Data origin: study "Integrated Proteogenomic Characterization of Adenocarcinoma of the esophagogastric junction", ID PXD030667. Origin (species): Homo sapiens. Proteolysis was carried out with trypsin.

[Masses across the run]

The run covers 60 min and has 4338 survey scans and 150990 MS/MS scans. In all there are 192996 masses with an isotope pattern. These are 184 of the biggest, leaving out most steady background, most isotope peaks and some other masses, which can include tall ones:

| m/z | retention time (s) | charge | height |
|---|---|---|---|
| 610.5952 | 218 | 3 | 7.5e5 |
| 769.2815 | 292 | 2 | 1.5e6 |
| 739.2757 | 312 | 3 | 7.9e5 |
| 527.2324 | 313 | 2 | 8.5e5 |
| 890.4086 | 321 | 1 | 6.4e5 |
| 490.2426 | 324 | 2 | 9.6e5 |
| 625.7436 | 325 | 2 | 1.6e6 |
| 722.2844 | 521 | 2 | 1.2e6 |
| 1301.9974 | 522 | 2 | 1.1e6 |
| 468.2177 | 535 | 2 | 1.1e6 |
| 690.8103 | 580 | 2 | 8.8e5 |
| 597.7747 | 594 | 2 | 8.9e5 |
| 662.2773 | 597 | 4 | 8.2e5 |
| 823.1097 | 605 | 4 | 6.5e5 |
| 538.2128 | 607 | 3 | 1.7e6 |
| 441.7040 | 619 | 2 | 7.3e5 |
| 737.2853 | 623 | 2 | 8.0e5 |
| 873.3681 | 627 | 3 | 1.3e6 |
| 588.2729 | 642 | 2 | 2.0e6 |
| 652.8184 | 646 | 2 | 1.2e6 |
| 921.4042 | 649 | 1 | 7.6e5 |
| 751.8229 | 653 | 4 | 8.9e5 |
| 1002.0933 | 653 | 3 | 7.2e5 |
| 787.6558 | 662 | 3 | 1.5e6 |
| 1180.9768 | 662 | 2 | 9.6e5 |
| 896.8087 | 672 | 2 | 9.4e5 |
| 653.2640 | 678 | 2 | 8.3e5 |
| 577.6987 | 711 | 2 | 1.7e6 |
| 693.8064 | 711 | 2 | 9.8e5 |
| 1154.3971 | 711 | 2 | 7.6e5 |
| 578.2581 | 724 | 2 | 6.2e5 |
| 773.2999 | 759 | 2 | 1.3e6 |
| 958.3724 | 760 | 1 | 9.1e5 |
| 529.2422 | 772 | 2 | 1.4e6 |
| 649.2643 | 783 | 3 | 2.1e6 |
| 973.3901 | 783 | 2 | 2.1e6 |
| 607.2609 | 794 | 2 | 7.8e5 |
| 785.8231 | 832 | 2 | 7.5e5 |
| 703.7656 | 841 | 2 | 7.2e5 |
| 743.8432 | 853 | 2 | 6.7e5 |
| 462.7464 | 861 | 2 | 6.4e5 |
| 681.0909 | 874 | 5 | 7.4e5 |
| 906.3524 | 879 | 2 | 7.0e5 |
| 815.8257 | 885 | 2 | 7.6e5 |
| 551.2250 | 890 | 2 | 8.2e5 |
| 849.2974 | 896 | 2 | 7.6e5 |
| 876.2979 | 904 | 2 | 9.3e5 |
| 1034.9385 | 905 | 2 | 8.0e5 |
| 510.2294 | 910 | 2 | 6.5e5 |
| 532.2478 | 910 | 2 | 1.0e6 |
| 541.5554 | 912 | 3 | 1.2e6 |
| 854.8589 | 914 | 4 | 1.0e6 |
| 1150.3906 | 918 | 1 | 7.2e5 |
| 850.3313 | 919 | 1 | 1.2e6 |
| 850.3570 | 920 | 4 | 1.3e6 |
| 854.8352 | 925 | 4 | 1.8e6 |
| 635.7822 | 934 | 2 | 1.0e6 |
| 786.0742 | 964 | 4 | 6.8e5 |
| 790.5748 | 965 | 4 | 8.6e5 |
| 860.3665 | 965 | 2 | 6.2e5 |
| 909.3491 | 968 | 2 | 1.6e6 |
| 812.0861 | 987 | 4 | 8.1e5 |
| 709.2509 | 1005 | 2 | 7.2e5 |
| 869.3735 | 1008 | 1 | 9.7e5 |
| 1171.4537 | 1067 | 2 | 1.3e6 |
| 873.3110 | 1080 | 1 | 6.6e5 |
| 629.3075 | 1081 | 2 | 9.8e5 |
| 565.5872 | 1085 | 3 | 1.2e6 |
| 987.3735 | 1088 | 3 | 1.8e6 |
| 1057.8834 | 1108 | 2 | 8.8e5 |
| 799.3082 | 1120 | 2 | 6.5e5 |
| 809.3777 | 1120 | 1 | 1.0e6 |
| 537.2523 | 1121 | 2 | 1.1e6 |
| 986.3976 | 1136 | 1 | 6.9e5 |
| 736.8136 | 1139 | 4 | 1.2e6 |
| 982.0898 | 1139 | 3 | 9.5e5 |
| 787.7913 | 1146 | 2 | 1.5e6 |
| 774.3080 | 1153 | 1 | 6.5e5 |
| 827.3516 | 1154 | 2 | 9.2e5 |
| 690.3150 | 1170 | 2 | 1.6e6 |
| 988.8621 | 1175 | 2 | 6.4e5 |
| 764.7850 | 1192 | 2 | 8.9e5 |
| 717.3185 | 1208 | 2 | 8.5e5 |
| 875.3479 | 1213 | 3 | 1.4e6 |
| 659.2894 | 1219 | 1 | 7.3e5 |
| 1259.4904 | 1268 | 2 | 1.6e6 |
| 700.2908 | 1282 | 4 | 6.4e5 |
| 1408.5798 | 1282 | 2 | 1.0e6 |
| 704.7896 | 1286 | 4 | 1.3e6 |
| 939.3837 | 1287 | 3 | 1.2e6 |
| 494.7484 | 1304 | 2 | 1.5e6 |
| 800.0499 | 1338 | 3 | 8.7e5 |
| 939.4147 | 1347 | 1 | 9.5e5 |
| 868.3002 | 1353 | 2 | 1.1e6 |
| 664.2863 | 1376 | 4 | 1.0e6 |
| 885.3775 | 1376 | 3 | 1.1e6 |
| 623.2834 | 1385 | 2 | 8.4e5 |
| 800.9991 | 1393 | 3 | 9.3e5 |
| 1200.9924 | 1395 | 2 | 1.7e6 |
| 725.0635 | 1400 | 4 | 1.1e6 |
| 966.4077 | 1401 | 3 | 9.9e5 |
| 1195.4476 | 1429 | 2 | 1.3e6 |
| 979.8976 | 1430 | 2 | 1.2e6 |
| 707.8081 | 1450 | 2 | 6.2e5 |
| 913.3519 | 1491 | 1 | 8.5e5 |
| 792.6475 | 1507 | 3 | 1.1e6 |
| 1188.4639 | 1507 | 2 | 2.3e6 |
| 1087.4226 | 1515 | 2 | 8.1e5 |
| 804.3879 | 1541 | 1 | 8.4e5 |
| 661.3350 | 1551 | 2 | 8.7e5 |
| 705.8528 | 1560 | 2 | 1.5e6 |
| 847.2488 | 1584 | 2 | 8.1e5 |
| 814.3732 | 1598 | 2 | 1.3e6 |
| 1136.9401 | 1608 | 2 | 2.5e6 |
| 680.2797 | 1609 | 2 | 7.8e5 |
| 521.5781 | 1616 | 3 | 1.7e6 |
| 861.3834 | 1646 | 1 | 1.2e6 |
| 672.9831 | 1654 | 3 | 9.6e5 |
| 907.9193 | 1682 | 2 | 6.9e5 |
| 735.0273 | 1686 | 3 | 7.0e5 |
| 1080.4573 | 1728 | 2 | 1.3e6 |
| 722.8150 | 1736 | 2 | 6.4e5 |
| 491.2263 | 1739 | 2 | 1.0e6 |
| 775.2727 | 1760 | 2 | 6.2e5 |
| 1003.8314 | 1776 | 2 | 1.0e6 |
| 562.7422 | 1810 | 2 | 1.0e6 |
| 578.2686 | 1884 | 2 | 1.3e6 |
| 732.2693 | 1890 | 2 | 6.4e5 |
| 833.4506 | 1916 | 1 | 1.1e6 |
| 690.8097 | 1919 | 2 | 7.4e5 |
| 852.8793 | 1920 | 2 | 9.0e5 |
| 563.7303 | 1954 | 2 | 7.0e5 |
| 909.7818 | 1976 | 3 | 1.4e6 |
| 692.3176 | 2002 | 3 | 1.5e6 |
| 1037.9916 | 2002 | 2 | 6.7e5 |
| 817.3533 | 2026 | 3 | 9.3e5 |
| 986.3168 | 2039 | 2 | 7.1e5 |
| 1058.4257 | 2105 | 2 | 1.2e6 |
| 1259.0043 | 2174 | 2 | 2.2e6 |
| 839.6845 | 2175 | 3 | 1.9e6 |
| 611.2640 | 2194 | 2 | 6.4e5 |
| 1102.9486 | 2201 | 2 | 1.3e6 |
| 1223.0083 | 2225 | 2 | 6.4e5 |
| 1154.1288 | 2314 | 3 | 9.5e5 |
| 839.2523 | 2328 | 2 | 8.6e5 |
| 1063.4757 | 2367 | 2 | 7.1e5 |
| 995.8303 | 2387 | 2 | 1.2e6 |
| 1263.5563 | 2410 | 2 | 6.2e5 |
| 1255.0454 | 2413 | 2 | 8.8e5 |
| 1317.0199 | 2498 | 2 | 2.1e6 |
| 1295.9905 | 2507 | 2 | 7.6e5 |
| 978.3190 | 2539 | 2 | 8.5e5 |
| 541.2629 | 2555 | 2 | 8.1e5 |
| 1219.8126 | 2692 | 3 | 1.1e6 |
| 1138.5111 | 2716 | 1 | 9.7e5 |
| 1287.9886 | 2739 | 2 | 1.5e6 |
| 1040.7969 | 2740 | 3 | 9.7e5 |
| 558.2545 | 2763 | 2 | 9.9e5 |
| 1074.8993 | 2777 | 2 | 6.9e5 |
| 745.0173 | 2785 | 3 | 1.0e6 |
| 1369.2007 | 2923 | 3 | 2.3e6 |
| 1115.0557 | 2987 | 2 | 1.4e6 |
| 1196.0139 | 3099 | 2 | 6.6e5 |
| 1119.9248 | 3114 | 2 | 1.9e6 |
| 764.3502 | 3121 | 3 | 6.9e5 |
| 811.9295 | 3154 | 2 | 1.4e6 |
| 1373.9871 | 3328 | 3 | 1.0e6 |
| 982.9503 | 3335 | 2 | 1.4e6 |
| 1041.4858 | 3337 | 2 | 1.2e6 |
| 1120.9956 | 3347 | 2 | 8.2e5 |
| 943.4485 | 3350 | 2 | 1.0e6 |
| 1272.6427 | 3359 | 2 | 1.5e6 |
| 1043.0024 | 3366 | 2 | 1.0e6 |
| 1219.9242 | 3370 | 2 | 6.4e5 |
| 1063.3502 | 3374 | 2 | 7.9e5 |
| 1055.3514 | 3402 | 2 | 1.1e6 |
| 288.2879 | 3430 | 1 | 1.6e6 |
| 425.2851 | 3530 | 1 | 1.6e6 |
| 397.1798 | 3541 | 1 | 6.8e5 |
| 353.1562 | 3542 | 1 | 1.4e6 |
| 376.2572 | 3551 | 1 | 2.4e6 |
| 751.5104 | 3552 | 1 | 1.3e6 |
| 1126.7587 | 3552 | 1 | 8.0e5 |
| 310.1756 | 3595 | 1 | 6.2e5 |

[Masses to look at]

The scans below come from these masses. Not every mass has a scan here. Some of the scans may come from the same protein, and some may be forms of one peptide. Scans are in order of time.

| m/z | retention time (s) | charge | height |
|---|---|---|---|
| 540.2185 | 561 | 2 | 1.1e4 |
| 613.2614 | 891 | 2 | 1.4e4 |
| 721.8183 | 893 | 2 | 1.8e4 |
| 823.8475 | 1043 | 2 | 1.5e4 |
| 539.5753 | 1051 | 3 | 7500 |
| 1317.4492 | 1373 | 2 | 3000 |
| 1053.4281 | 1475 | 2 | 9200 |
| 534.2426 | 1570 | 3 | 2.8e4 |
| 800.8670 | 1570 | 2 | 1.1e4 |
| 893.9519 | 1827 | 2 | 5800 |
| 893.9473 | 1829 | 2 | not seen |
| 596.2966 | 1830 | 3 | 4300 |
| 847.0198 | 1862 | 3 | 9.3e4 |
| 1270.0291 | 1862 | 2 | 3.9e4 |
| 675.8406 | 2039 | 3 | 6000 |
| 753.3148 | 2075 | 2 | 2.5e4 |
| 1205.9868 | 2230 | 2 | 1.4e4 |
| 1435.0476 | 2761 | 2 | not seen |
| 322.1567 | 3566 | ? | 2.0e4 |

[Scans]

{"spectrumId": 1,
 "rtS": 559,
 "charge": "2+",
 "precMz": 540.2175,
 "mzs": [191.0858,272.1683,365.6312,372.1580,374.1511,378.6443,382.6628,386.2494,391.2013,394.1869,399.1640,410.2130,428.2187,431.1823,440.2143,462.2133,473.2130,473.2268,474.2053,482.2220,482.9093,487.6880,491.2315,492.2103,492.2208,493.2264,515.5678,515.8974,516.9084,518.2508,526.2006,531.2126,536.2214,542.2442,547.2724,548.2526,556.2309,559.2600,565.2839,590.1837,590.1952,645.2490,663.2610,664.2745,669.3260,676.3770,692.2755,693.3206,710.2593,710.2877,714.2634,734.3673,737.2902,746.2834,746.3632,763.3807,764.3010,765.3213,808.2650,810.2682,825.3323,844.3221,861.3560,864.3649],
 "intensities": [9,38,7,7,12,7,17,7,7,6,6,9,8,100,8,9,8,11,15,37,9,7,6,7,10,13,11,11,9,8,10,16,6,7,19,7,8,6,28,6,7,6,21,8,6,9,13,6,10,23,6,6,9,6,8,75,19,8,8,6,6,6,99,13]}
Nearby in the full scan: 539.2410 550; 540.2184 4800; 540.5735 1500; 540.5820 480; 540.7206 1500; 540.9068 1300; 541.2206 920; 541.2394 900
Ion assignments: y2 272.1683; y4 526.2006; y5 663.2610; y6 764.3010; y6(2+) 382.6628; y7 861.3560; y7(2+) 431.1823; b7 808.2650; y4-H3PO4 428.2187; y5-H3PO4 565.2839; y5-H2O 645.2490; y6-H2O 746.2834; y6-NH3(2+) 374.1511; y7-H3PO4 763.3807; y7-NH3 844.3221; y8-H2O(2+) 487.6880; b4-H2O 399.1640; b5-H2O 536.2214; b7-H3PO4 710.2877; a2 191.0858; precursor-H3PO4(2+) 491.2315; precursor-H2O(2+) 531.2126; internal PTHSS[Phospho] 590.1952
Assignment: SMPTHSS[Phospho]PR
Est. probability: 0.95
From: CLIP-associating protein 2 (CLASP2, O75122)

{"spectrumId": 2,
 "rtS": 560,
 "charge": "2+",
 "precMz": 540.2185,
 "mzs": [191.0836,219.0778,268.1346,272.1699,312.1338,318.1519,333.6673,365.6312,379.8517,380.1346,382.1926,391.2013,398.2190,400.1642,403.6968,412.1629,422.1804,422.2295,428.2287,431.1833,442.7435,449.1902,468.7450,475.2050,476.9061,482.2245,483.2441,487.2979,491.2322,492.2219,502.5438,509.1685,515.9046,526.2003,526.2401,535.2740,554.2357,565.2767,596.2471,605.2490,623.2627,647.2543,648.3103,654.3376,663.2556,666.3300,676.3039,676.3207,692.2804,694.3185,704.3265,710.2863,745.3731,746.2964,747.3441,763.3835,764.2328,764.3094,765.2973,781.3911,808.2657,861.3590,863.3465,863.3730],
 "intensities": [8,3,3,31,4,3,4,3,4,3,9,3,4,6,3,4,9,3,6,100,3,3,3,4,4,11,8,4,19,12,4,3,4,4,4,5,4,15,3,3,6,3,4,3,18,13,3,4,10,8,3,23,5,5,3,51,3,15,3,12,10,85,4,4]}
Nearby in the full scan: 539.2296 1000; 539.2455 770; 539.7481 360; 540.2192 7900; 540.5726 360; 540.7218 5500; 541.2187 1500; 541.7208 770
The same precursor as scan 1 and at about the same time. Shared peaks include scan 1's b7, y2, y4, y5, y6, y7 and y7(2+).
Ion assignments: y2 272.1699; y4 526.2003; y5 663.2556; y6 764.3094; y7 861.3590; y7(2+) 431.1833; b2 219.0778; b5 554.2357; b7 808.2657; y4-H3PO4 428.2287; y4-NH3 509.1685; y5-H3PO4 565.2767; y6-H3PO4 666.3300; y6-H2O 746.2964; y6-H3PO4(2+) 333.6673; y7-H3PO4 763.3835; y7-H3PO4(2+) 382.1926; y7-H2O(2+) 422.1804; b6-H2O 623.2627; b6-H2O(2+) 312.1338; b7-H3PO4 710.2863; a2 191.0836; a5 526.2401; precursor-H3PO4(2+) 491.2322
Assignment: SMPTHSS[Phospho]PR
Est. probability: 0.90
Alternative assignments: SMPTHS[Phospho]SPR, 0.10
The doubt is over which residue is modified.
From: CLIP-associating protein 2 (CLASP2, O75122)

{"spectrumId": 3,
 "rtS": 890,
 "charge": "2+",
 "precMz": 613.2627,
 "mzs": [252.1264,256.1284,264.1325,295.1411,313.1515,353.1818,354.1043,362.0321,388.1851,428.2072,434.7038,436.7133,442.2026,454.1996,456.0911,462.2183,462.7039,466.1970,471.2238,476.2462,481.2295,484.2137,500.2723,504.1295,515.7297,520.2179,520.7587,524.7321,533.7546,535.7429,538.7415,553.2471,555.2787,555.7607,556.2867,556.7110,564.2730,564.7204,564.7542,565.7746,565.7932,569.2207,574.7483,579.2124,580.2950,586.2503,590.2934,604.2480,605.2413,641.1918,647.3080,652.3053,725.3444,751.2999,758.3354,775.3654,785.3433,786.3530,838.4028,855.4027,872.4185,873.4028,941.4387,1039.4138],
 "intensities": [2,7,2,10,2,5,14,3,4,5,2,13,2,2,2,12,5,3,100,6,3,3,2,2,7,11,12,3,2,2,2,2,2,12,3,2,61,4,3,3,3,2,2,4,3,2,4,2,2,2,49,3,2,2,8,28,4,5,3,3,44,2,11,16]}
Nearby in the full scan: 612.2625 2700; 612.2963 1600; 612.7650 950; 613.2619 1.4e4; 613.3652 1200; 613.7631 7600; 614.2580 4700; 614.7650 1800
Ion assignments: y4 476.2462; y5 590.2934; y6 647.3080; y7 775.3654; y7(2+) 388.1851; y8 872.4185; y8(2+) 436.7133; y9 1039.4138; y9(2+) 520.2179; b3 354.1043; b5 579.2124; y7-NH3 758.3354; y8-NH3 855.4027; y9-H3PO4 941.4387; y9-H3PO4(2+) 471.2238; y10-H3PO4(2+) 520.7587; b3-H3PO4 256.1284; b4-H3PO4 353.1818; b7-H3PO4 652.3053; b9-H3PO4 838.4028; precursor-H3PO4(2+) 564.2730; precursor-H2O(2+) 604.2480; internal PQGNS 484.2137
Assignment: SVS[Phospho]PQGNSVDR
Est. probability: 0.99
From: Neutrophil cytosol factor 4 (NCF4, Q15080)

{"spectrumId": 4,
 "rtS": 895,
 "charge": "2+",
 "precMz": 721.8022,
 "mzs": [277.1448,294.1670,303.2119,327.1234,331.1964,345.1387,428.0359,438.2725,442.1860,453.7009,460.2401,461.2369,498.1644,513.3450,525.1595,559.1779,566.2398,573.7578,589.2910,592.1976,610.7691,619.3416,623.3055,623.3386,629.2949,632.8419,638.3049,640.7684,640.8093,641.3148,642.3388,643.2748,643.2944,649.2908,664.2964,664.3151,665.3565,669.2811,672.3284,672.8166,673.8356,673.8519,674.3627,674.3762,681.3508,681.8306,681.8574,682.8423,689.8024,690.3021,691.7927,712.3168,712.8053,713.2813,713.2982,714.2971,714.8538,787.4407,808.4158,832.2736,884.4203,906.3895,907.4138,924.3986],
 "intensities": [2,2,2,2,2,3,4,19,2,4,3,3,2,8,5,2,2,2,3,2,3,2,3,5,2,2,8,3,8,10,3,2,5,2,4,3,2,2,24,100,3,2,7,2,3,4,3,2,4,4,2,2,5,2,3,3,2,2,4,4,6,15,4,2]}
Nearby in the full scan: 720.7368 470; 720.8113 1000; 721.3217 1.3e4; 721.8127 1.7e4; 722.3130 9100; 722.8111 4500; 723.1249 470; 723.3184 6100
Ion assignments: y2 303.2119; y4 513.3450; y10(2+) 638.3049; y10-H2O(2+) 629.2949; b3-H3PO4 327.1234; b7-H3PO4 832.2736; precursor-H3PO4(2+) 672.8166; precursor-CH4SO(2+) 689.8024; precursor-H2O(2+) 712.8053; precursor-NH3(2+) 713.2813; precursor-CH4SO(2+) isotope 690.3021
Assignment: S[Phospho]QEDM[Oxidation]NEPLKR
Est. probability: 0.90
From: CLIP-associating protein 2 (CLASP2, O75122)

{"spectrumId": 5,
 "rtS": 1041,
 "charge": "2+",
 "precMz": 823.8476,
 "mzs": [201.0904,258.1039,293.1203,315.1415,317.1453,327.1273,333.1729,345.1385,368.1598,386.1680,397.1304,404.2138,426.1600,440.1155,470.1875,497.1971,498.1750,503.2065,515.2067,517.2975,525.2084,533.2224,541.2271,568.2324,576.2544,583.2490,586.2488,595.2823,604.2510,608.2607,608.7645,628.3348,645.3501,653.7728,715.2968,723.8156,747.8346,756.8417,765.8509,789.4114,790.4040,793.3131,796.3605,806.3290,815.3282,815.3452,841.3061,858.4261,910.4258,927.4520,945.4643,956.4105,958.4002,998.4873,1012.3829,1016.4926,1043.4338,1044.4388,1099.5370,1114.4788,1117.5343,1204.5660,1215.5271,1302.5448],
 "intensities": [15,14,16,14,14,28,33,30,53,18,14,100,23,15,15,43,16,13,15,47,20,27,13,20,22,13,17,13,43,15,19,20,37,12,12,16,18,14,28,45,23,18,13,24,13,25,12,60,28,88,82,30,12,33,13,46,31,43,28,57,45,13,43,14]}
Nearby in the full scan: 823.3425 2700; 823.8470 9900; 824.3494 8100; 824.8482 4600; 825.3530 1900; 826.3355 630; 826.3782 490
Ion assignments: y3 333.1729; y4 404.2138; y5 517.2975; y6 645.3501; y8 789.4114; y9 956.4105; y10 1043.4338; y11 1114.4788; y12 1215.5271; y12(2+) 608.2607; y13 1302.5448; y15(2+) 723.8156; b2 201.0904; b3 258.1039; b4 345.1385; b6 533.2224; b7 604.2510; y6-NH3 628.3348; y9-H3PO4 858.4261; y9-NH3(2+) 470.1875; y10-H3PO4 945.4643; y11-H3PO4 1016.4926; y12-H3PO4 1117.5343; y13-H3PO4 1204.5660; y15-NH3(2+) 715.2968; b4-H2O 327.1273; b6-H2O 515.2067; b7-H2O 586.2488; a4 317.1453; precursor-NH3(2+) 815.3282; internal S[Phospho]GSQ 440.1155; y12(2+) isotope 608.7645
Assignment: AEGSSTASS[Phospho]GSQLAEGK
Est. probability: 0.95
From: Constitutive coactivator of PPAR-gamma-like protein 1 (FAM120A, Q9NZB2)

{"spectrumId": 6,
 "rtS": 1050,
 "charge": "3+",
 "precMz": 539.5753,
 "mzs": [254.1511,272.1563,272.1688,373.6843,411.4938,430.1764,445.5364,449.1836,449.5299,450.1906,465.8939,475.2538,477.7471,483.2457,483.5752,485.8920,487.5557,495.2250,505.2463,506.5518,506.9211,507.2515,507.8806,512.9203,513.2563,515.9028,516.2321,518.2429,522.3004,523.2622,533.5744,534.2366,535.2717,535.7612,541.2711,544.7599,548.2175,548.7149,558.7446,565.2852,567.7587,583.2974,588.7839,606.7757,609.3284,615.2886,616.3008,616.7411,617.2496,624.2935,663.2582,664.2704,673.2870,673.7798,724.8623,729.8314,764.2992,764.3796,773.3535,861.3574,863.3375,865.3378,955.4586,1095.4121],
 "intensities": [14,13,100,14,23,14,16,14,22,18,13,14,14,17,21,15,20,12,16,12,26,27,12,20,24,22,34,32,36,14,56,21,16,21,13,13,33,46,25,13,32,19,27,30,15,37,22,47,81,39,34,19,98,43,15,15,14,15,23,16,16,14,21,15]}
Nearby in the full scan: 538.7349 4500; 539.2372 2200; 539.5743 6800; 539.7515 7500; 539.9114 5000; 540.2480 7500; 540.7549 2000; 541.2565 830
Against scan 2, this peptide measures about 537.28 Da heavier. The peaks in common include that scan's y2, y5, y6 and y7.
Ion assignments: y2 272.1688; y5 663.2582; y6 764.2992; y7 861.3574; y9 1095.4121; y9(2+) 548.2175; y10(2+) 616.7411; y12(2+) 729.8314; y13(2+) 773.3535; b3 272.1563; b5 522.3004; b6 609.3284; b9(2+) 477.7471; b12(2+) 673.2870; y5-H3PO4 565.2852; y10-H3PO4(2+) 567.7587; b3-H2O 254.1511; b12-H3PO4(2+) 624.2935; b12-H2O(2+) 664.2704; precursor-H3PO4(3+) 506.9211; precursor-CH4SO(3+) 518.2429; precursor-H2O(3+) 533.5744; precursor-H3PO4(3+) isotope 507.2515
Assignment: ASLLHSM[Oxidation]PTHSS[Phospho]PR
Est. probability: 0.85
Alternative assignments: ASLLHSM[Oxidation]PTHS[Phospho]SPR, 0.10
The doubt is over which residue is modified.
From: CLIP-associating protein 2 (CLASP2, O75122)

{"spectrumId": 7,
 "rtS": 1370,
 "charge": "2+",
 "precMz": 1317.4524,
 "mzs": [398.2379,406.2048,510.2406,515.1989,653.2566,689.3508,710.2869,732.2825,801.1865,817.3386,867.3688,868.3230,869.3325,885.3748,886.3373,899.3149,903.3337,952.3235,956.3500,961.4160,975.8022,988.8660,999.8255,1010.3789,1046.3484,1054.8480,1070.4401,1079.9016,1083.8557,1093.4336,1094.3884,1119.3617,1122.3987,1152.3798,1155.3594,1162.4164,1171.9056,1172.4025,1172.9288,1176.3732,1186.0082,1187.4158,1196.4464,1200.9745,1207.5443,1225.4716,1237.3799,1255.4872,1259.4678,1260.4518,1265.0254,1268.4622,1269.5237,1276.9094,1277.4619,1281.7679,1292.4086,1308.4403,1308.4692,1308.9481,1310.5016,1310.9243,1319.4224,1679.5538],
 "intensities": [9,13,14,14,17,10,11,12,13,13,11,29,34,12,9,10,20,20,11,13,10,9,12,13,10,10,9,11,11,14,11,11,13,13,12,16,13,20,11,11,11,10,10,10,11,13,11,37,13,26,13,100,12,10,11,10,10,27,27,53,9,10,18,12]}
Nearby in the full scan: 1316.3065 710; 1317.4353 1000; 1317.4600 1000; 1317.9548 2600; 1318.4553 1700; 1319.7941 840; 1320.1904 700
Ion assignments: y8 867.3688; y15 1679.5538; y17(2+) 952.3235; y19(2+) 1046.3484; b7 868.3230; y17-H3PO4(2+) 903.3337; y20-NH3(2+) 1119.3617; y21-H3PO4(2+) 1122.3987; y21-H2O(2+) 1162.4164; precursor-H3PO4(2+) 1268.4622; precursor-H2O(2+) 1308.4403; precursor-NH3(2+) 1308.9481
Assignment: YESYGMHSDDDANS[Phospho]DASSAC[Carbamidomethyl]SER
Est. probability: 0.40
Alternative assignments: YESYGMHS[Phospho]DDDANSDASSAC[Carbamidomethyl]SER, 0.40; none of these, 0.20
The doubt is over which residue is modified.
From: CLIP-associating protein 2 (CLASP2, O75122)

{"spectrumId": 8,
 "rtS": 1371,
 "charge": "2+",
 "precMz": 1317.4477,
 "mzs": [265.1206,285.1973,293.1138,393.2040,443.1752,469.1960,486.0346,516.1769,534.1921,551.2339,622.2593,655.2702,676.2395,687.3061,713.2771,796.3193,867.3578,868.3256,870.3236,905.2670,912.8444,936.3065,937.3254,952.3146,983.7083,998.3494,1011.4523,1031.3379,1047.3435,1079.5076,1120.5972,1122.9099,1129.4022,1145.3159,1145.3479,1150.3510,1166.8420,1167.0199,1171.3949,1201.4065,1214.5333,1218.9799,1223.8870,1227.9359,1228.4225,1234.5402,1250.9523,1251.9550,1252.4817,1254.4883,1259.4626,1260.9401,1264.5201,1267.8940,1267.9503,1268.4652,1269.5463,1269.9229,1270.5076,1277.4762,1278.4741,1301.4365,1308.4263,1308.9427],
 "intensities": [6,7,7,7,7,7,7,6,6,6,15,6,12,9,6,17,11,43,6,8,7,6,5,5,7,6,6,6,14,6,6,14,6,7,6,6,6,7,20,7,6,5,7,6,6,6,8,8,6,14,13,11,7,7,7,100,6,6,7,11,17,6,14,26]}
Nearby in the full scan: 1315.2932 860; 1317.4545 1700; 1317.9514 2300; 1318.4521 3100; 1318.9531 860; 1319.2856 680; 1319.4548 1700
Ion assignments: y5 622.2593; y7 796.3193; y8 867.3578; y12 1254.4883; y17(2+) 952.3146; y21(2+) 1171.3949; b2 293.1138; b7 868.3256; b9 1150.3510; y4-NH3 534.1921; a2 265.1206; precursor-H3PO4(2+) 1268.4652; precursor-H2O(2+) 1308.4263; precursor-NH3(2+) 1308.9427
Assignment: YESYGMHS[Phospho]DDDANSDASSAC[Carbamidomethyl]SER
Est. probability: 0.85
Alternative assignments: none of these, 0.15
From: CLIP-associating protein 2 (CLASP2, O75122)

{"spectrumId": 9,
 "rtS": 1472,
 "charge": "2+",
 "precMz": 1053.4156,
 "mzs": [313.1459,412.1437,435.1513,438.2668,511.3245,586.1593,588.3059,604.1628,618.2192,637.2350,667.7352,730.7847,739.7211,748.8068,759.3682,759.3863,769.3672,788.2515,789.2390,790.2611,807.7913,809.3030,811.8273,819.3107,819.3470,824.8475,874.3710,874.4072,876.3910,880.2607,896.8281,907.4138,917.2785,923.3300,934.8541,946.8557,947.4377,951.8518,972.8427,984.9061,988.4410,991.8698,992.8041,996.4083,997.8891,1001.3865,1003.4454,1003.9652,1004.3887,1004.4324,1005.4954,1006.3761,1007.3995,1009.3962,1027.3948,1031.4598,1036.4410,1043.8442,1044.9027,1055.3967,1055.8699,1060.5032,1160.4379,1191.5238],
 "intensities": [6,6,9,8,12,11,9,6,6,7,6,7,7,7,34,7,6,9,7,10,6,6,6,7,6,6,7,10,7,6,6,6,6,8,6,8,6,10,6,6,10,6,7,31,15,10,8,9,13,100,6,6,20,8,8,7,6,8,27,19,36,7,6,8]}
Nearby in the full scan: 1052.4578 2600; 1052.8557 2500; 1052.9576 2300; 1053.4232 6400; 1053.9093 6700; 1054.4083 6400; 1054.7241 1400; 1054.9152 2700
Ion assignments: y6 588.3059; y8 759.3682; y9 874.4072; y11 1060.5032; b6 788.2515; b7 917.2785; y17-NH3(2+) 923.3300; b3-H3PO4 313.1459; b7-H3PO4 819.3107; precursor-H3PO4(2+) 1004.4324; precursor-NH3(2+) 1044.9027
Assignment: DKS[Phospho]FDDEESVDGNRPSSAA
Est. probability: 0.85
Alternative assignments: none of these, 0.15
From: CLIP-associating protein 2 (CLASP2, O75122)

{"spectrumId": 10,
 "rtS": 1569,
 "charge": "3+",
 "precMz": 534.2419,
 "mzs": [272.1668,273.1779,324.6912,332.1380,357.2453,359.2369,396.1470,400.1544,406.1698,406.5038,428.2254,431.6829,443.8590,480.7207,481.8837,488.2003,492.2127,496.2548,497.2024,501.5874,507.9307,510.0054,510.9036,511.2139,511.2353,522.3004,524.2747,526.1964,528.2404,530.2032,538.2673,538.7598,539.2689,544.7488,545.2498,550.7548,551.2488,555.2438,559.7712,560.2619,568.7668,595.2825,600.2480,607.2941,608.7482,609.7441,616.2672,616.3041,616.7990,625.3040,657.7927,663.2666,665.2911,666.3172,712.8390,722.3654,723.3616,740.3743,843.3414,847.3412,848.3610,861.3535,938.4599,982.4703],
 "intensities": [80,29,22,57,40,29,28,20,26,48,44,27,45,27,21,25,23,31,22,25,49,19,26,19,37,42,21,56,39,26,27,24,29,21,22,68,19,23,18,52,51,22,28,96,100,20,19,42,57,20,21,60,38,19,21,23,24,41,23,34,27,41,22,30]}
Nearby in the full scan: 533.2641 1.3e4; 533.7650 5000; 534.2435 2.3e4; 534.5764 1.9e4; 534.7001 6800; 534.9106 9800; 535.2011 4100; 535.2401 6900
Relative to scan 6, this peptide measures about 16.00 Da lighter. Shared peaks include scan 6's b5, y2, y5 and y7. Shifted by that mass, divided by the ion's charge: that scan's b12(2+) to 665.2911, y10(2+) to 608.7482.
Ion assignments: y2 272.1668; y4 526.1964; y5 663.2666; y5(2+) 332.1380; y7 861.3535; y10(2+) 608.7482; y11(3+) 443.8590; b5 522.3004; b7 740.3743; b9 938.4599; b10(2+) 538.2673; b12(2+) 665.2911; y4-H3PO4 428.2254; y6-H3PO4 666.3172; y7-H2O 843.3414; y8-NH3(2+) 488.2003; y10-H3PO4(2+) 559.7712; y10-NH3(2+) 600.2480; y12-H2O(2+) 712.8390; b7-H2O 722.3654; b12-H3PO4(2+) 616.3041; precursor-H3PO4(3+) 501.5874; precursor-H2O(3+) 528.2404
Assignment: ASLLHSMPTHSS[Phospho]PR
Est. probability: 0.80
Alternative assignments: ASLLHSMPTHS[Phospho]SPR, 0.05
The doubt is over which residue is modified.
From: CLIP-associating protein 2 (CLASP2, O75122)

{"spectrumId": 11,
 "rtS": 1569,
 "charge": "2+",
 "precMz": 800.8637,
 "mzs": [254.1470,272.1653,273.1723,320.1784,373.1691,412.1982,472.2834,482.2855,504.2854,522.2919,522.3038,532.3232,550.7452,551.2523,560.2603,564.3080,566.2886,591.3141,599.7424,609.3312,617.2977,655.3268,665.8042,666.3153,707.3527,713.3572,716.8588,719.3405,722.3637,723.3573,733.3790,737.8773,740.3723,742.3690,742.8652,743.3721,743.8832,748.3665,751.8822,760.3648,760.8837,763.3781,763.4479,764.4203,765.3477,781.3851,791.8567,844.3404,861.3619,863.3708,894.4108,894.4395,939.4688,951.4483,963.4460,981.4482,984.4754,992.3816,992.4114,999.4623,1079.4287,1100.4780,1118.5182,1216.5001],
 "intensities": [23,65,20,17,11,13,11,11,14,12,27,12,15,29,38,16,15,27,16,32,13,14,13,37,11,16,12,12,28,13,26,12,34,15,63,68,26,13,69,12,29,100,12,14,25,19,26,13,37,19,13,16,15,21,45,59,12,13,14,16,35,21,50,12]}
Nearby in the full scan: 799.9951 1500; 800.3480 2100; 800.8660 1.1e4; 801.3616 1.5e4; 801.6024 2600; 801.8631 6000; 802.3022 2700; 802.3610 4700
Compared with scan 6, this peptide measures about 15.99 Da lighter. Shared peaks include scan 6's b5, b6 and y7. Shifted by that mass, divided by the ion's charge: scan 6's y9 to 1079.4287, y13(2+) to 765.3477.
Ion assignments: y7 861.3619; y8 992.4114; y9 1079.4287; y10 1216.5001; y13(2+) 765.3477; b3 272.1653; b5 522.3038; b6 609.3312; b7 740.3723; y7-H3PO4 763.3781; y7-NH3 844.3404; y8-H3PO4 894.4108; y9-H3PO4 981.4482; y10-H3PO4 1118.5182; y10-H2O(2+) 599.7424; b3-H2O 254.1470; b5-H2O 504.2854; b6-H2O 591.3141; b7-H2O 722.3637; precursor-H3PO4(2+) 751.8822; precursor-H2O(2+) 791.8567
Assignment: ASLLHSMPTHSS[Phospho]PR
Est. probability: 0.50
Alternative assignments: ASLLHSMPTHS[Phospho]SPR, 0.30; ASLLHSMPT[Phospho]HSSPR, 0.10
The doubt is over which residue is modified.
From: CLIP-associating protein 2 (CLASP2, O75122)

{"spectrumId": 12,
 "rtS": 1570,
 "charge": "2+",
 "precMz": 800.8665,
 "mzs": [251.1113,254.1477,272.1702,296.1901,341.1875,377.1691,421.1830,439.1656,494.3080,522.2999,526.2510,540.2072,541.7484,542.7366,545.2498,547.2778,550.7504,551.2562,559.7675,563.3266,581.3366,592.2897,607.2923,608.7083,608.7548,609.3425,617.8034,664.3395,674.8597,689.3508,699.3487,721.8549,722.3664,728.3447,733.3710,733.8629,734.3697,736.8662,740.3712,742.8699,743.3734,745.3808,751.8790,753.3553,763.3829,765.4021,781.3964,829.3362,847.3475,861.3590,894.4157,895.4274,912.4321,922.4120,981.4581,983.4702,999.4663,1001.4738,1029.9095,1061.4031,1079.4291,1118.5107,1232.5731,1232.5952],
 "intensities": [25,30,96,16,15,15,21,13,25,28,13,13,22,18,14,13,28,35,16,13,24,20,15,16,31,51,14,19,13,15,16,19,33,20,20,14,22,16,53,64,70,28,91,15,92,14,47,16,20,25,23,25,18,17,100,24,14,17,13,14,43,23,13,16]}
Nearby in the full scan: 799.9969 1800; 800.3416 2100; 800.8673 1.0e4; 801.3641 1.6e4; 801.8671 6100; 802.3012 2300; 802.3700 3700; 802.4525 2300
Compared with scan 6, the neutral mass is about 15.99 Da lighter. Shared peaks include that scan's b5, y2 and y7. Moved by the same mass, divided by the ion's charge: that scan's y9 to 1079.4291, y10(2+) to 608.7548.
Ion assignments: y2 272.1702; y3 439.1656; y7 861.3590; y9 1079.4291; y10(2+) 608.7548; b5 522.2999; b7 740.3712; y3-H3PO4 341.1875; y7-H3PO4 763.3829; y8-H3PO4 894.4157; y9-H3PO4 981.4581; y10-H3PO4 1118.5107; b3-H2O 254.1477; b7-H2O 722.3664; a5 494.3080; precursor-H3PO4(2+) 751.8790
Assignment: ASLLHSMPTHSS[Phospho]PR
Est. probability: 0.80
Alternative assignments: none of these, 0.20
From: CLIP-associating protein 2 (CLASP2, O75122), if the peptide is right

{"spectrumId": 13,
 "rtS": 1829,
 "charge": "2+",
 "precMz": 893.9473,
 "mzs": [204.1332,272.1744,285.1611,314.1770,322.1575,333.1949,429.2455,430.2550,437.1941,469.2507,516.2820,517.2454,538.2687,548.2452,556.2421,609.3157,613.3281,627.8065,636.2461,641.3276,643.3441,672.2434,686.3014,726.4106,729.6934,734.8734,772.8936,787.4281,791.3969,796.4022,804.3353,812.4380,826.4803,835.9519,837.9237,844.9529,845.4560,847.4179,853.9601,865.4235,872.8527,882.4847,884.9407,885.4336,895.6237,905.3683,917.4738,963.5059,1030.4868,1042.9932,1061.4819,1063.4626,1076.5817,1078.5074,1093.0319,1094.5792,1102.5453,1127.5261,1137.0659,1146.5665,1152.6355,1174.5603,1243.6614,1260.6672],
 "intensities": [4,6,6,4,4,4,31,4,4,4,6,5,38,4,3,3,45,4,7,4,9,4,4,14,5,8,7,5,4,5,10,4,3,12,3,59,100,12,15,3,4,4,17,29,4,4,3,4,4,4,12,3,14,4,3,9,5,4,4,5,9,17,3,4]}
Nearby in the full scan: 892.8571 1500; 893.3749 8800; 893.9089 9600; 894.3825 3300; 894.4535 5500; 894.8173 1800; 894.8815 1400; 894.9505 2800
Ion assignments: y2 204.1332; y4 429.2455; y5 516.2820; y6 613.3281; y7 726.4106; b5 469.2507; b6 636.2461; b8 804.3353; b11 1061.4819; b12 1174.5603; b6-H3PO4 538.2687; b11-H3PO4 963.5059; b12-H3PO4 1076.5817; b13-NH3(2+) 627.8065; b14-H3PO4 1260.6672; a12 1146.5665; precursor-H3PO4(2+) 844.9529; precursor-H2O(2+) 884.9407; precursor-NH3(2+) 885.4336; precursor-H3PO4(2+) isotope 845.4560
Assignment: RGAPSS[Phospho]PATGVLPSPQGK
Est. probability: 0.90
From: Nucleoporin NUP188 (NUP188, Q5SRE5)

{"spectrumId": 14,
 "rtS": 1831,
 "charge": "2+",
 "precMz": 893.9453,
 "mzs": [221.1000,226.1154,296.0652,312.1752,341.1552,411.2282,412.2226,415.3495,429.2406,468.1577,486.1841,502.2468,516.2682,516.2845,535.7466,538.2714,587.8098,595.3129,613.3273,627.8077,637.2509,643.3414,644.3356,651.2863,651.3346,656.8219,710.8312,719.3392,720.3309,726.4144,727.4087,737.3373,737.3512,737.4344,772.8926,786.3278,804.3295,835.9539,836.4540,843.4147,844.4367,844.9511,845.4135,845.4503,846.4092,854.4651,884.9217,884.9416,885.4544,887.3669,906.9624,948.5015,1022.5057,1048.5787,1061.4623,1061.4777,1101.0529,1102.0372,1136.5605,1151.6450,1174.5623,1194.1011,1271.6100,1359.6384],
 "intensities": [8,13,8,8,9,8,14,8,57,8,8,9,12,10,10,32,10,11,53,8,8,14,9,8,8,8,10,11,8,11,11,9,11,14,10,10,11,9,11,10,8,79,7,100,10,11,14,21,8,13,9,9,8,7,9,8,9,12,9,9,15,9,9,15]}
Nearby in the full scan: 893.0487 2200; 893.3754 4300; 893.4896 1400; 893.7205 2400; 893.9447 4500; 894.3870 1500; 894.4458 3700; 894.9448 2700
Same precursor as scan 13 and at about the same time. Shared peaks include scan 13's b8, b11, b12, y4, y5, y6 and y7.
Ion assignments: y4 429.2406; y5 516.2845; y6 613.3273; y7 726.4144; y12 1151.6450; b8 804.3295; b11 1061.4777; b12 1174.5623; b13 1271.6100; y4-NH3 412.2226; y6-H2O 595.3129; b6-H3PO4 538.2714; b8-H2O 786.3278; b9-H2O 887.3669; b13-NH3(2+) 627.8077; b15-H2O(2+) 719.3392; precursor-H3PO4(2+) 844.9511; precursor-H2O(2+) 884.9416; precursor-H3PO4(2+) isotope 845.4503
Assignment: RGAPSS[Phospho]PATGVLPSPQGK
Est. probability: 0.65
Alternative assignments: RGAPS[Phospho]SPATGVLPSPQGK, 0.25
The doubt is over which residue is modified.
From: Nucleoporin NUP188 (NUP188, Q5SRE5)

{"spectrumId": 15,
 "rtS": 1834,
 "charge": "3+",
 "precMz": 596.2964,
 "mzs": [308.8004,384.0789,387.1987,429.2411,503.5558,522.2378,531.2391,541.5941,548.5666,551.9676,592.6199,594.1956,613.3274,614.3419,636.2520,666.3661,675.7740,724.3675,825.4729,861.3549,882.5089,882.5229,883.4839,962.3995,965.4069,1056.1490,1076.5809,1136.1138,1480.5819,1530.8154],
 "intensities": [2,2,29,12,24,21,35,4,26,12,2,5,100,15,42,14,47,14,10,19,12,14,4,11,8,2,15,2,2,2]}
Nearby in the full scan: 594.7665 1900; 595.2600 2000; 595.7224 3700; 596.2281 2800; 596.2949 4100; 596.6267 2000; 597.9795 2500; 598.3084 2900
Same neutral mass as scan 13, in a different charge state and at about the same time. Recurring here: scan 13's b6, y4 and y6.
Ion assignments: y4 429.2411; y6 613.3274; y8 825.4729; y9 882.5089; b6 636.2520; b10 962.3995; b11(2+) 531.2391; b11-H2O(2+) 522.2378; b12-H3PO4 1076.5809
Assignment: RGAPSS[Phospho]PATGVLPSPQGK
Est. probability: 0.70
Alternative assignments: RGAPS[Phospho]SPATGVLPSPQGK, 0.15; none of these, 0.15
The doubt is over which residue is modified.
From: Nucleoporin NUP188 (NUP188, Q5SRE5)

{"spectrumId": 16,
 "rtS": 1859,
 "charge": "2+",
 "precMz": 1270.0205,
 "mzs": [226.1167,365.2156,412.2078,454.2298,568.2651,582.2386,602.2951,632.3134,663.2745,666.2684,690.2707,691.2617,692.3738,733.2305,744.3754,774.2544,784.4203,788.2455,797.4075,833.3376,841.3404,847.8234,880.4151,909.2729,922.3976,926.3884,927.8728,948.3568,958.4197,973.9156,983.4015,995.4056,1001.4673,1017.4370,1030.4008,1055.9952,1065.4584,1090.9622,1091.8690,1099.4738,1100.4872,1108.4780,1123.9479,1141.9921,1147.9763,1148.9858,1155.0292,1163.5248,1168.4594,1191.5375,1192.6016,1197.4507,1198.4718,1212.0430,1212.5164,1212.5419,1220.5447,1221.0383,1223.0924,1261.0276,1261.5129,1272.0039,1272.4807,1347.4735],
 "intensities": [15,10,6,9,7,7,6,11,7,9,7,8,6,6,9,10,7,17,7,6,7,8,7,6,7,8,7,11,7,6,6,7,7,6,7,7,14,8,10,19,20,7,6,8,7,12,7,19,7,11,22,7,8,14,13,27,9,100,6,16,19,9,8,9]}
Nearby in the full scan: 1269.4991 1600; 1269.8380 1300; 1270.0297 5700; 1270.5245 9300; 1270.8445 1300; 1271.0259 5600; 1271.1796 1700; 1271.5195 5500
Ion assignments: y3 365.2156; y12 1192.6016; y22(2+) 1212.5164; b6 788.2455; y21-H3PO4(2+) 1099.4738; y22-H3PO4(2+) 1163.5248; b2-H2O 226.1167; b6-H3PO4 690.2707; b8-H3PO4 948.3568; precursor-H3PO4(2+) 1221.0383; precursor-H2O(2+) 1261.0276; precursor-NH3(2+) 1261.5129
Assignment: DKS[Phospho]FDDEESVDGNRPSSAASAFK
Est. probability: 0.80
Alternative assignments: DKSFDDEES[Phospho]VDGNRPSSAASAFK, 0.10
The doubt is over which residue is modified.
From: CLIP-associating protein 2 (CLASP2, O75122)

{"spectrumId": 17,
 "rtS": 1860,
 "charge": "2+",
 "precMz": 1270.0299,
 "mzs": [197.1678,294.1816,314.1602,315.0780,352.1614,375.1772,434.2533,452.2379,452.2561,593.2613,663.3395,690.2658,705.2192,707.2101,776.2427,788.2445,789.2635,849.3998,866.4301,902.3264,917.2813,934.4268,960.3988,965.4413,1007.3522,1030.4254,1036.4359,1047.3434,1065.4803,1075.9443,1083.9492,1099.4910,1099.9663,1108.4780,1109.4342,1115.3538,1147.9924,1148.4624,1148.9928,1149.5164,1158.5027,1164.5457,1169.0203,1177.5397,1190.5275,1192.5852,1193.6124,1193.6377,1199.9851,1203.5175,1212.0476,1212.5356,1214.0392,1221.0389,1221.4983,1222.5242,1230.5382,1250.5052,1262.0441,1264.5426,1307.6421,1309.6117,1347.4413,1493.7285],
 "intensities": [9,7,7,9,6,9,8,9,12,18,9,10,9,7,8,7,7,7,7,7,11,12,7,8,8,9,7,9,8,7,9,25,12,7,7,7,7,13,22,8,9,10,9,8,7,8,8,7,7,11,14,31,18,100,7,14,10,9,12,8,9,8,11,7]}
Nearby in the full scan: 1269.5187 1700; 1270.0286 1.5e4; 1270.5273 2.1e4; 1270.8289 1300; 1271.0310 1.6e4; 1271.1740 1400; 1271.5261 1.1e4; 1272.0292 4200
Against scan 9, this peptide measures about 433.23 Da heavier. The peaks in common include that scan's b6 and b7. Shifted by that mass: that scan's y8 to 1192.5852 (y12 here), y9 to 1307.6421 (y13 here), y11 to 1493.7285 (y15 here).
Ion assignments: y2 294.1816; y4 452.2561; y12 1192.5852; y13 1307.6421; y15 1493.7285; y21(2+) 1148.4624; y22(2+) 1212.5356; b6 788.2445; b7 917.2813; b11 1347.4413; y7-H2O 663.3395; y21-H3PO4(2+) 1099.4910; y22-H2O(2+) 1203.5175; b6-H3PO4 690.2658; b9-H2O 1115.3538; b22-H3PO4(2+) 1147.9924; precursor-H3PO4(2+) 1221.0389
Assignment: DKS[Phospho]FDDEESVDGNRPSSAASAFK
Est. probability: 0.65
Alternative assignments: DKSFDDEES[Phospho]VDGNRPSSAASAFK, 0.20; none of these, 0.15
The doubt is over which residue is modified.
From: CLIP-associating protein 2 (CLASP2, O75122)

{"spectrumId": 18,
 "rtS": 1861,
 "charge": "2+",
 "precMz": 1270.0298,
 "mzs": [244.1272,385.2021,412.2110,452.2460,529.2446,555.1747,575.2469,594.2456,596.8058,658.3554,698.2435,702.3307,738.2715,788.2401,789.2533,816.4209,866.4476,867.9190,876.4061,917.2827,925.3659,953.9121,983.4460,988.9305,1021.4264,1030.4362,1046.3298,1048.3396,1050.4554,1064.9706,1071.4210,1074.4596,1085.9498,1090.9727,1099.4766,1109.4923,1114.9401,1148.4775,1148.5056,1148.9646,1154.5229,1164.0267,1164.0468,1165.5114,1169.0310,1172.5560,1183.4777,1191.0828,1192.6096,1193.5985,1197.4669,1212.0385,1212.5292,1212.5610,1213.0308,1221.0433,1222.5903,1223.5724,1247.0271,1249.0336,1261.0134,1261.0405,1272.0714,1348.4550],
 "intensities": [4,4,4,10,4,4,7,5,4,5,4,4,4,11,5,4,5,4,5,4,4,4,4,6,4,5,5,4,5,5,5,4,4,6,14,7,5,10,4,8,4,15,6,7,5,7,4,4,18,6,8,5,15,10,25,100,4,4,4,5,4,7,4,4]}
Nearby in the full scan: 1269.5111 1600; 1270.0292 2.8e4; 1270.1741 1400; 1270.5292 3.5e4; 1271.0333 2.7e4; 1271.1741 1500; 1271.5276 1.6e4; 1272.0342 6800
Compared with scan 9, this peptide measures about 433.23 Da heavier. Recurring here: that scan's b6 and b7. Shifted by that mass: scan 9's y8 to 1192.6096 (y12 here).
Ion assignments: y4 452.2460; y12 1192.6096; y12(2+) 596.8058; y17(2+) 876.4061; y20(2+) 1064.9706; y21(2+) 1148.4775; y22(2+) 1212.5292; b2 244.1272; b6 788.2401; b7 917.2827; b8 1046.3298; y21-H3PO4(2+) 1099.4766; b5-H3PO4 575.2469; b21-H3PO4(2+) 1074.4596; b21-NH3(2+) 1114.9401; precursor-H3PO4(2+) 1221.0433; precursor-H2O(2+) 1261.0405; y22(2+) isotope 1213.0308
Assignment: DKS[Phospho]FDDEESVDGNRPSSAASAFK
Est. probability: 0.90
From: CLIP-associating protein 2 (CLASP2, O75122)

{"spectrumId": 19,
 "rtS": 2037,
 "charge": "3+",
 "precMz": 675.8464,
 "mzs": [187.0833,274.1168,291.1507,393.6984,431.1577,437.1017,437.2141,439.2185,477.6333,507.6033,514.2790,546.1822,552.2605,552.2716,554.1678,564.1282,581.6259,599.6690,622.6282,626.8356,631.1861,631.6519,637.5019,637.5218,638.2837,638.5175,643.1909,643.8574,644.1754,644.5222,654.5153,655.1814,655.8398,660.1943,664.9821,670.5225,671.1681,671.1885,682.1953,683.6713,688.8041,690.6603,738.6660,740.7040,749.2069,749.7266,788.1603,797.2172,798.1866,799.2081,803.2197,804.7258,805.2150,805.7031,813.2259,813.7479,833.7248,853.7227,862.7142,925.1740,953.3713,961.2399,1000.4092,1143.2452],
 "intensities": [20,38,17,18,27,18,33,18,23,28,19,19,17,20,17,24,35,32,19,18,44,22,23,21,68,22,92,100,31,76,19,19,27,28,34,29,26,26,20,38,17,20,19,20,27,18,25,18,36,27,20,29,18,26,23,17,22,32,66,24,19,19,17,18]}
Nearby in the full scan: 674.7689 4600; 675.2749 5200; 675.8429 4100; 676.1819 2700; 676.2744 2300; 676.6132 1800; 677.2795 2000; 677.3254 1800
Ion assignments: -
Assignment: no peptide assigned

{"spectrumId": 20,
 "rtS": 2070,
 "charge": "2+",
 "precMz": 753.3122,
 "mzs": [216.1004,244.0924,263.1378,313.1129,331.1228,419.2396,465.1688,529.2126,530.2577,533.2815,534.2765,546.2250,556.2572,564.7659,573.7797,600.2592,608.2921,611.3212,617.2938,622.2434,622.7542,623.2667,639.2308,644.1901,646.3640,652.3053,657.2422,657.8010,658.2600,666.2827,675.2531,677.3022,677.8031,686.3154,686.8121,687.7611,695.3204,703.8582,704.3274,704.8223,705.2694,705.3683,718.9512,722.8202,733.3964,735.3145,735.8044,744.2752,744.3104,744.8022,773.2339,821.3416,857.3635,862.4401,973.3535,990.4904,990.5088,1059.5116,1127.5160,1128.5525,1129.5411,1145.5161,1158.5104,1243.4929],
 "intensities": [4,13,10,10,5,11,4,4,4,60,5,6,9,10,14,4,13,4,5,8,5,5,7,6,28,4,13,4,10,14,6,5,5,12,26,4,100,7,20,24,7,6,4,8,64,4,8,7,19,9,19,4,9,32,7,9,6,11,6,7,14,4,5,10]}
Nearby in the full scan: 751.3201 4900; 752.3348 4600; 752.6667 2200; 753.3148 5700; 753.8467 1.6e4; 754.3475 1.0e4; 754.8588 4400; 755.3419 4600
Ion assignments: y2 263.1378; y3 419.2396; y4 533.2815; y5 646.3640; y6 733.3964; y7 862.4401; y11(2+) 666.2827; b6 644.1901; b7 773.2339; b9 973.3535; b11 1243.4929; b11(2+) 622.2434; y9-H3PO4 1059.5116; y9-H3PO4(2+) 530.2577; y10-H3PO4(2+) 573.7797; y11-H3PO4(2+) 617.2938; b3-H2O 244.0924; b4-H2O 331.1228; b7-H3PO4 675.2531; b11-H3PO4 1145.5161; precursor-H3PO4(2+) 704.3274; precursor-H2O(2+) 744.3104; precursor-NH3(2+) 744.8022
Assignment: SSSSS[Phospho]QESLNRPF
Est. probability: 0.85
Alternative assignments: SSSS[Phospho]SQESLNRPF, 0.15
The doubt is over which residue is modified.
From: CLIP-associating protein 2 (CLASP2, O75122)

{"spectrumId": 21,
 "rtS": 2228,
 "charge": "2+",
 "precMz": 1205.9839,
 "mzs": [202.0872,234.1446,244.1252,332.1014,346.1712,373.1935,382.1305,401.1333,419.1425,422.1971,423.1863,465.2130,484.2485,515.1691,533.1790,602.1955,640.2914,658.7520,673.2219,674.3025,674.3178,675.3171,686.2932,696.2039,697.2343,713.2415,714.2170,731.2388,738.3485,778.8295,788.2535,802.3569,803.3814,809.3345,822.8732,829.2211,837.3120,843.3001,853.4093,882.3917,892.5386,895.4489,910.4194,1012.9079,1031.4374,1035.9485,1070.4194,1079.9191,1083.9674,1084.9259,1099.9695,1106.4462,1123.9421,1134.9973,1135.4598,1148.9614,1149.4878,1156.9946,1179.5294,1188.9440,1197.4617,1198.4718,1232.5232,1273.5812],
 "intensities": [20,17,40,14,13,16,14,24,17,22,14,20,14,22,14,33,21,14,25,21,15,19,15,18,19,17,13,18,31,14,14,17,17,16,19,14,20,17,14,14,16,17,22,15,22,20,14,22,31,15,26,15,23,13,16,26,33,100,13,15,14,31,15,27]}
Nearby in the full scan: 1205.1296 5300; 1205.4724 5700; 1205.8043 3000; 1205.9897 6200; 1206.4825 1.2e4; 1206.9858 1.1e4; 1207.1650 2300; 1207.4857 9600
Ion assignments: y7 640.2914; y12 1179.5294; b2 244.1252; b5 673.2219; b6 788.2535; y14-H2O(2+) 674.3178; precursor-H3PO4(2+) 1156.9946; precursor-NH3(2+) 1197.4617
Assignment: DKS[Phospho]FDDEESVDGNRPSSAASAF
Est. probability: 0.30
Alternative assignments: DKSFDDEES[Phospho]VDGNRPSSAASAF, 0.15; none of these, 0.55
The doubt is over which residue is modified.
From: CLIP-associating protein 2 (CLASP2, O75122), if the peptide is right

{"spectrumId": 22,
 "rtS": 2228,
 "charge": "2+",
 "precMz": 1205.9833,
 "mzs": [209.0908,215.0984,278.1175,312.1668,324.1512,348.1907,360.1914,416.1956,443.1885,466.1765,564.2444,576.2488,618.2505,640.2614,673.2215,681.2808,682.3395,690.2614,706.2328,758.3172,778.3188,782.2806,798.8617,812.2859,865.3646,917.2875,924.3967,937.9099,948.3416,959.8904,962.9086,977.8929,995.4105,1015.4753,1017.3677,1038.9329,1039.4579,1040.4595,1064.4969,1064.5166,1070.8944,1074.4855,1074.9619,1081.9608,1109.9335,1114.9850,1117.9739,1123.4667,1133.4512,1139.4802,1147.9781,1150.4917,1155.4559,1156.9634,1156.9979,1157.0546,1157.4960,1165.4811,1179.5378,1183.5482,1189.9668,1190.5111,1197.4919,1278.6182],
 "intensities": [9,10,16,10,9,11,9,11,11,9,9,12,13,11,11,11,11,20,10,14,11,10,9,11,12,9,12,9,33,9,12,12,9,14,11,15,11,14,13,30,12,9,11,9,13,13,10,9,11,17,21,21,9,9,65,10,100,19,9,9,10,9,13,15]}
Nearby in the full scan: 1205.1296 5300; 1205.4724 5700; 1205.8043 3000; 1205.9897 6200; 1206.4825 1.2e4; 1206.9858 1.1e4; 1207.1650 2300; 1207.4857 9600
Against scan 18, the neutral mass is about 128.09 Da lighter. Recurring here: that scan's b7. Shifted by that mass: scan 18's y4 to 324.1512 (y3 here), y12 to 1064.5166 (y11 here).
Ion assignments: y3 324.1512; y11 1064.5166; y12 1179.5378; y13 1278.6182; b5 673.2215; b7 917.2875; b21(2+) 1123.4667; y21-H2O(2+) 1139.4802; b6-H3PO4 690.2614; b8-H3PO4 948.3416; b17-H3PO4(2+) 924.3967; b18-H3PO4(2+) 959.8904; b19-H3PO4(2+) 995.4105; b20-H3PO4(2+) 1038.9329; precursor-H3PO4(2+) 1156.9979; precursor-NH3(2+) 1197.4919; precursor-H3PO4(2+) isotope 1157.4960
Assignment: DKS[Phospho]FDDEESVDGNRPSSAASAF
Est. probability: 0.98
From: CLIP-associating protein 2 (CLASP2, O75122)

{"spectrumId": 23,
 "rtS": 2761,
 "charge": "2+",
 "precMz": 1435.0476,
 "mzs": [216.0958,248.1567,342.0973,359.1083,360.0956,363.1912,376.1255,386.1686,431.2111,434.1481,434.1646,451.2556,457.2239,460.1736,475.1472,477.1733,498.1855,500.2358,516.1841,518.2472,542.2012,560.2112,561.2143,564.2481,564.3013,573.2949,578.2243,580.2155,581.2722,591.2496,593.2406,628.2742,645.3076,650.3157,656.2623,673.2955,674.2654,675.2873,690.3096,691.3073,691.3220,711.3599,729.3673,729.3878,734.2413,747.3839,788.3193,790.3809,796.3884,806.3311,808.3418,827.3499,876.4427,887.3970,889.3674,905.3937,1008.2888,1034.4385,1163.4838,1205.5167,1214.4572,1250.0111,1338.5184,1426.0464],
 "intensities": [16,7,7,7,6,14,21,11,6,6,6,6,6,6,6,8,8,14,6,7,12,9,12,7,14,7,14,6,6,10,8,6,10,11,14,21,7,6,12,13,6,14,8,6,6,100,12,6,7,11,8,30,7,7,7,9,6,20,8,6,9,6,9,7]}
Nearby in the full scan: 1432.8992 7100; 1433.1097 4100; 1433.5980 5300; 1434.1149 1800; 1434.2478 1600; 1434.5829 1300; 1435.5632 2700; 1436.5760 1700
Ion assignments: y2 248.1567; y3 363.1912; y7 747.3839; y8 876.4427; b2 216.0958; b3 376.1255; b4 477.1733; b5 578.2243; b6 691.3073; b7 806.3311; b8 905.3937; b9 1034.4385; b10 1163.4838; y7-H2O 729.3878; b3-NH3 359.1083; b5-H2O 560.2112; b6-H2O 673.2955; b6-NH3 674.2654; b7-H2O 788.3193; b8-H2O 887.3970; precursor-H2O(2+) 1426.0464; internal TTLD 431.2111; internal LDVE 457.2239; internal PSSLD 500.2358
Assignment: SQC[Carbamidomethyl]TTLDVEESS[Phospho]WDDC[Carbamidomethyl]EPSSLDTK
Est. probability: 0.30
Alternative assignments: SQC[Carbamidomethyl]TTLDVEES[Phospho]SWDDC[Carbamidomethyl]EPSSLDTK, 0.25; SQC[Carbamidomethyl]TTLDVEESSWDDC[Carbamidomethyl]EPS[Phospho]SLDTK, 0.20; SQC[Carbamidomethyl]TTLDVEESSWDDC[Carbamidomethyl]EPSS[Phospho]LDTK, 0.20
The doubt is over which residue is modified.
From: Protein-associating with the carboxyl-terminal domain of ezrin (SCYL3, Q8IZE3)

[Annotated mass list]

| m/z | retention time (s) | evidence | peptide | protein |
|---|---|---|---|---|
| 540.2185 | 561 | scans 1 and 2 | SMPTHSS[Phospho]PR | CLASP2 |
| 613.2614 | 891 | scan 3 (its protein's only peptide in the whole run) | SVS[Phospho]PQGNSVDR | NCF4 (rests on one peptide) |
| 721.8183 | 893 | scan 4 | S[Phospho]QEDM[Oxidation]NEPLKR | CLASP2 |
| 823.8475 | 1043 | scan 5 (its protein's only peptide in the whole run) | AEGSSTASS[Phospho]GSQLAEGK | FAM120A (rests on one peptide) |
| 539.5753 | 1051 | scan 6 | ASLLHSM[Oxidation]PTHSS[Phospho]PR (site uncertain) | CLASP2 |
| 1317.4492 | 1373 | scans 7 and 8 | YESYGMHS[Phospho]DDDANSDASSAC[Carbamidomethyl]SER | CLASP2 |
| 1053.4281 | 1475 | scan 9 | DKS[Phospho]FDDEESVDGNRPSSAA | CLASP2 |
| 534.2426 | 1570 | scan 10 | ASLLHSMPTHSS[Phospho]PR (site uncertain) | CLASP2 |
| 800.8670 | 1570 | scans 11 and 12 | ASLLHSMPTHSS[Phospho]PR (uncertain) | CLASP2, if the peptide is right |
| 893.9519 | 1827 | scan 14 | RGAPSS[Phospho]PATGVLPSPQGK (site uncertain) | NUP188 |
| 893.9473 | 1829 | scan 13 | RGAPSS[Phospho]PATGVLPSPQGK | NUP188 |
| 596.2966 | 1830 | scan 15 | RGAPSS[Phospho]PATGVLPSPQGK (site uncertain) | NUP188 |
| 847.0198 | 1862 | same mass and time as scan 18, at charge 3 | DKS[Phospho]FDDEESVDGNRPSSAASAFK | CLASP2 |
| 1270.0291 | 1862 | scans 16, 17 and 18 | DKS[Phospho]FDDEESVDGNRPSSAASAFK | CLASP2 |
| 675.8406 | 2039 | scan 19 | unknown | - |
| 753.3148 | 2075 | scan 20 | SSSSS[Phospho]QESLNRPF (site uncertain) | CLASP2 |
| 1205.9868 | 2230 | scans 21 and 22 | DKS[Phospho]FDDEESVDGNRPSSAASAF | CLASP2 |
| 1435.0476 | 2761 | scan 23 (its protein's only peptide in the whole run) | SQC[Carbamidomethyl]TTLDVEESS[Phospho]WDDC[Carbamidomethyl]EPSSLDTK (site uncertain) | SCYL3 (rests on one peptide) |
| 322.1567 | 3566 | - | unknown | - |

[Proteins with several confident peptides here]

- Scans 1, 2, 4, 6, 7, 8, 9, 10, 11, 16, 17, 18, 20 and 22: 8 peptides of CLIP-associating protein 2 (CLASP2, O75122). These scans cover residues 6-28, 323-335, 614-636, 955-965 and 1002-1015 of its 1294 residues. Scans 12 and 21 may belong here too.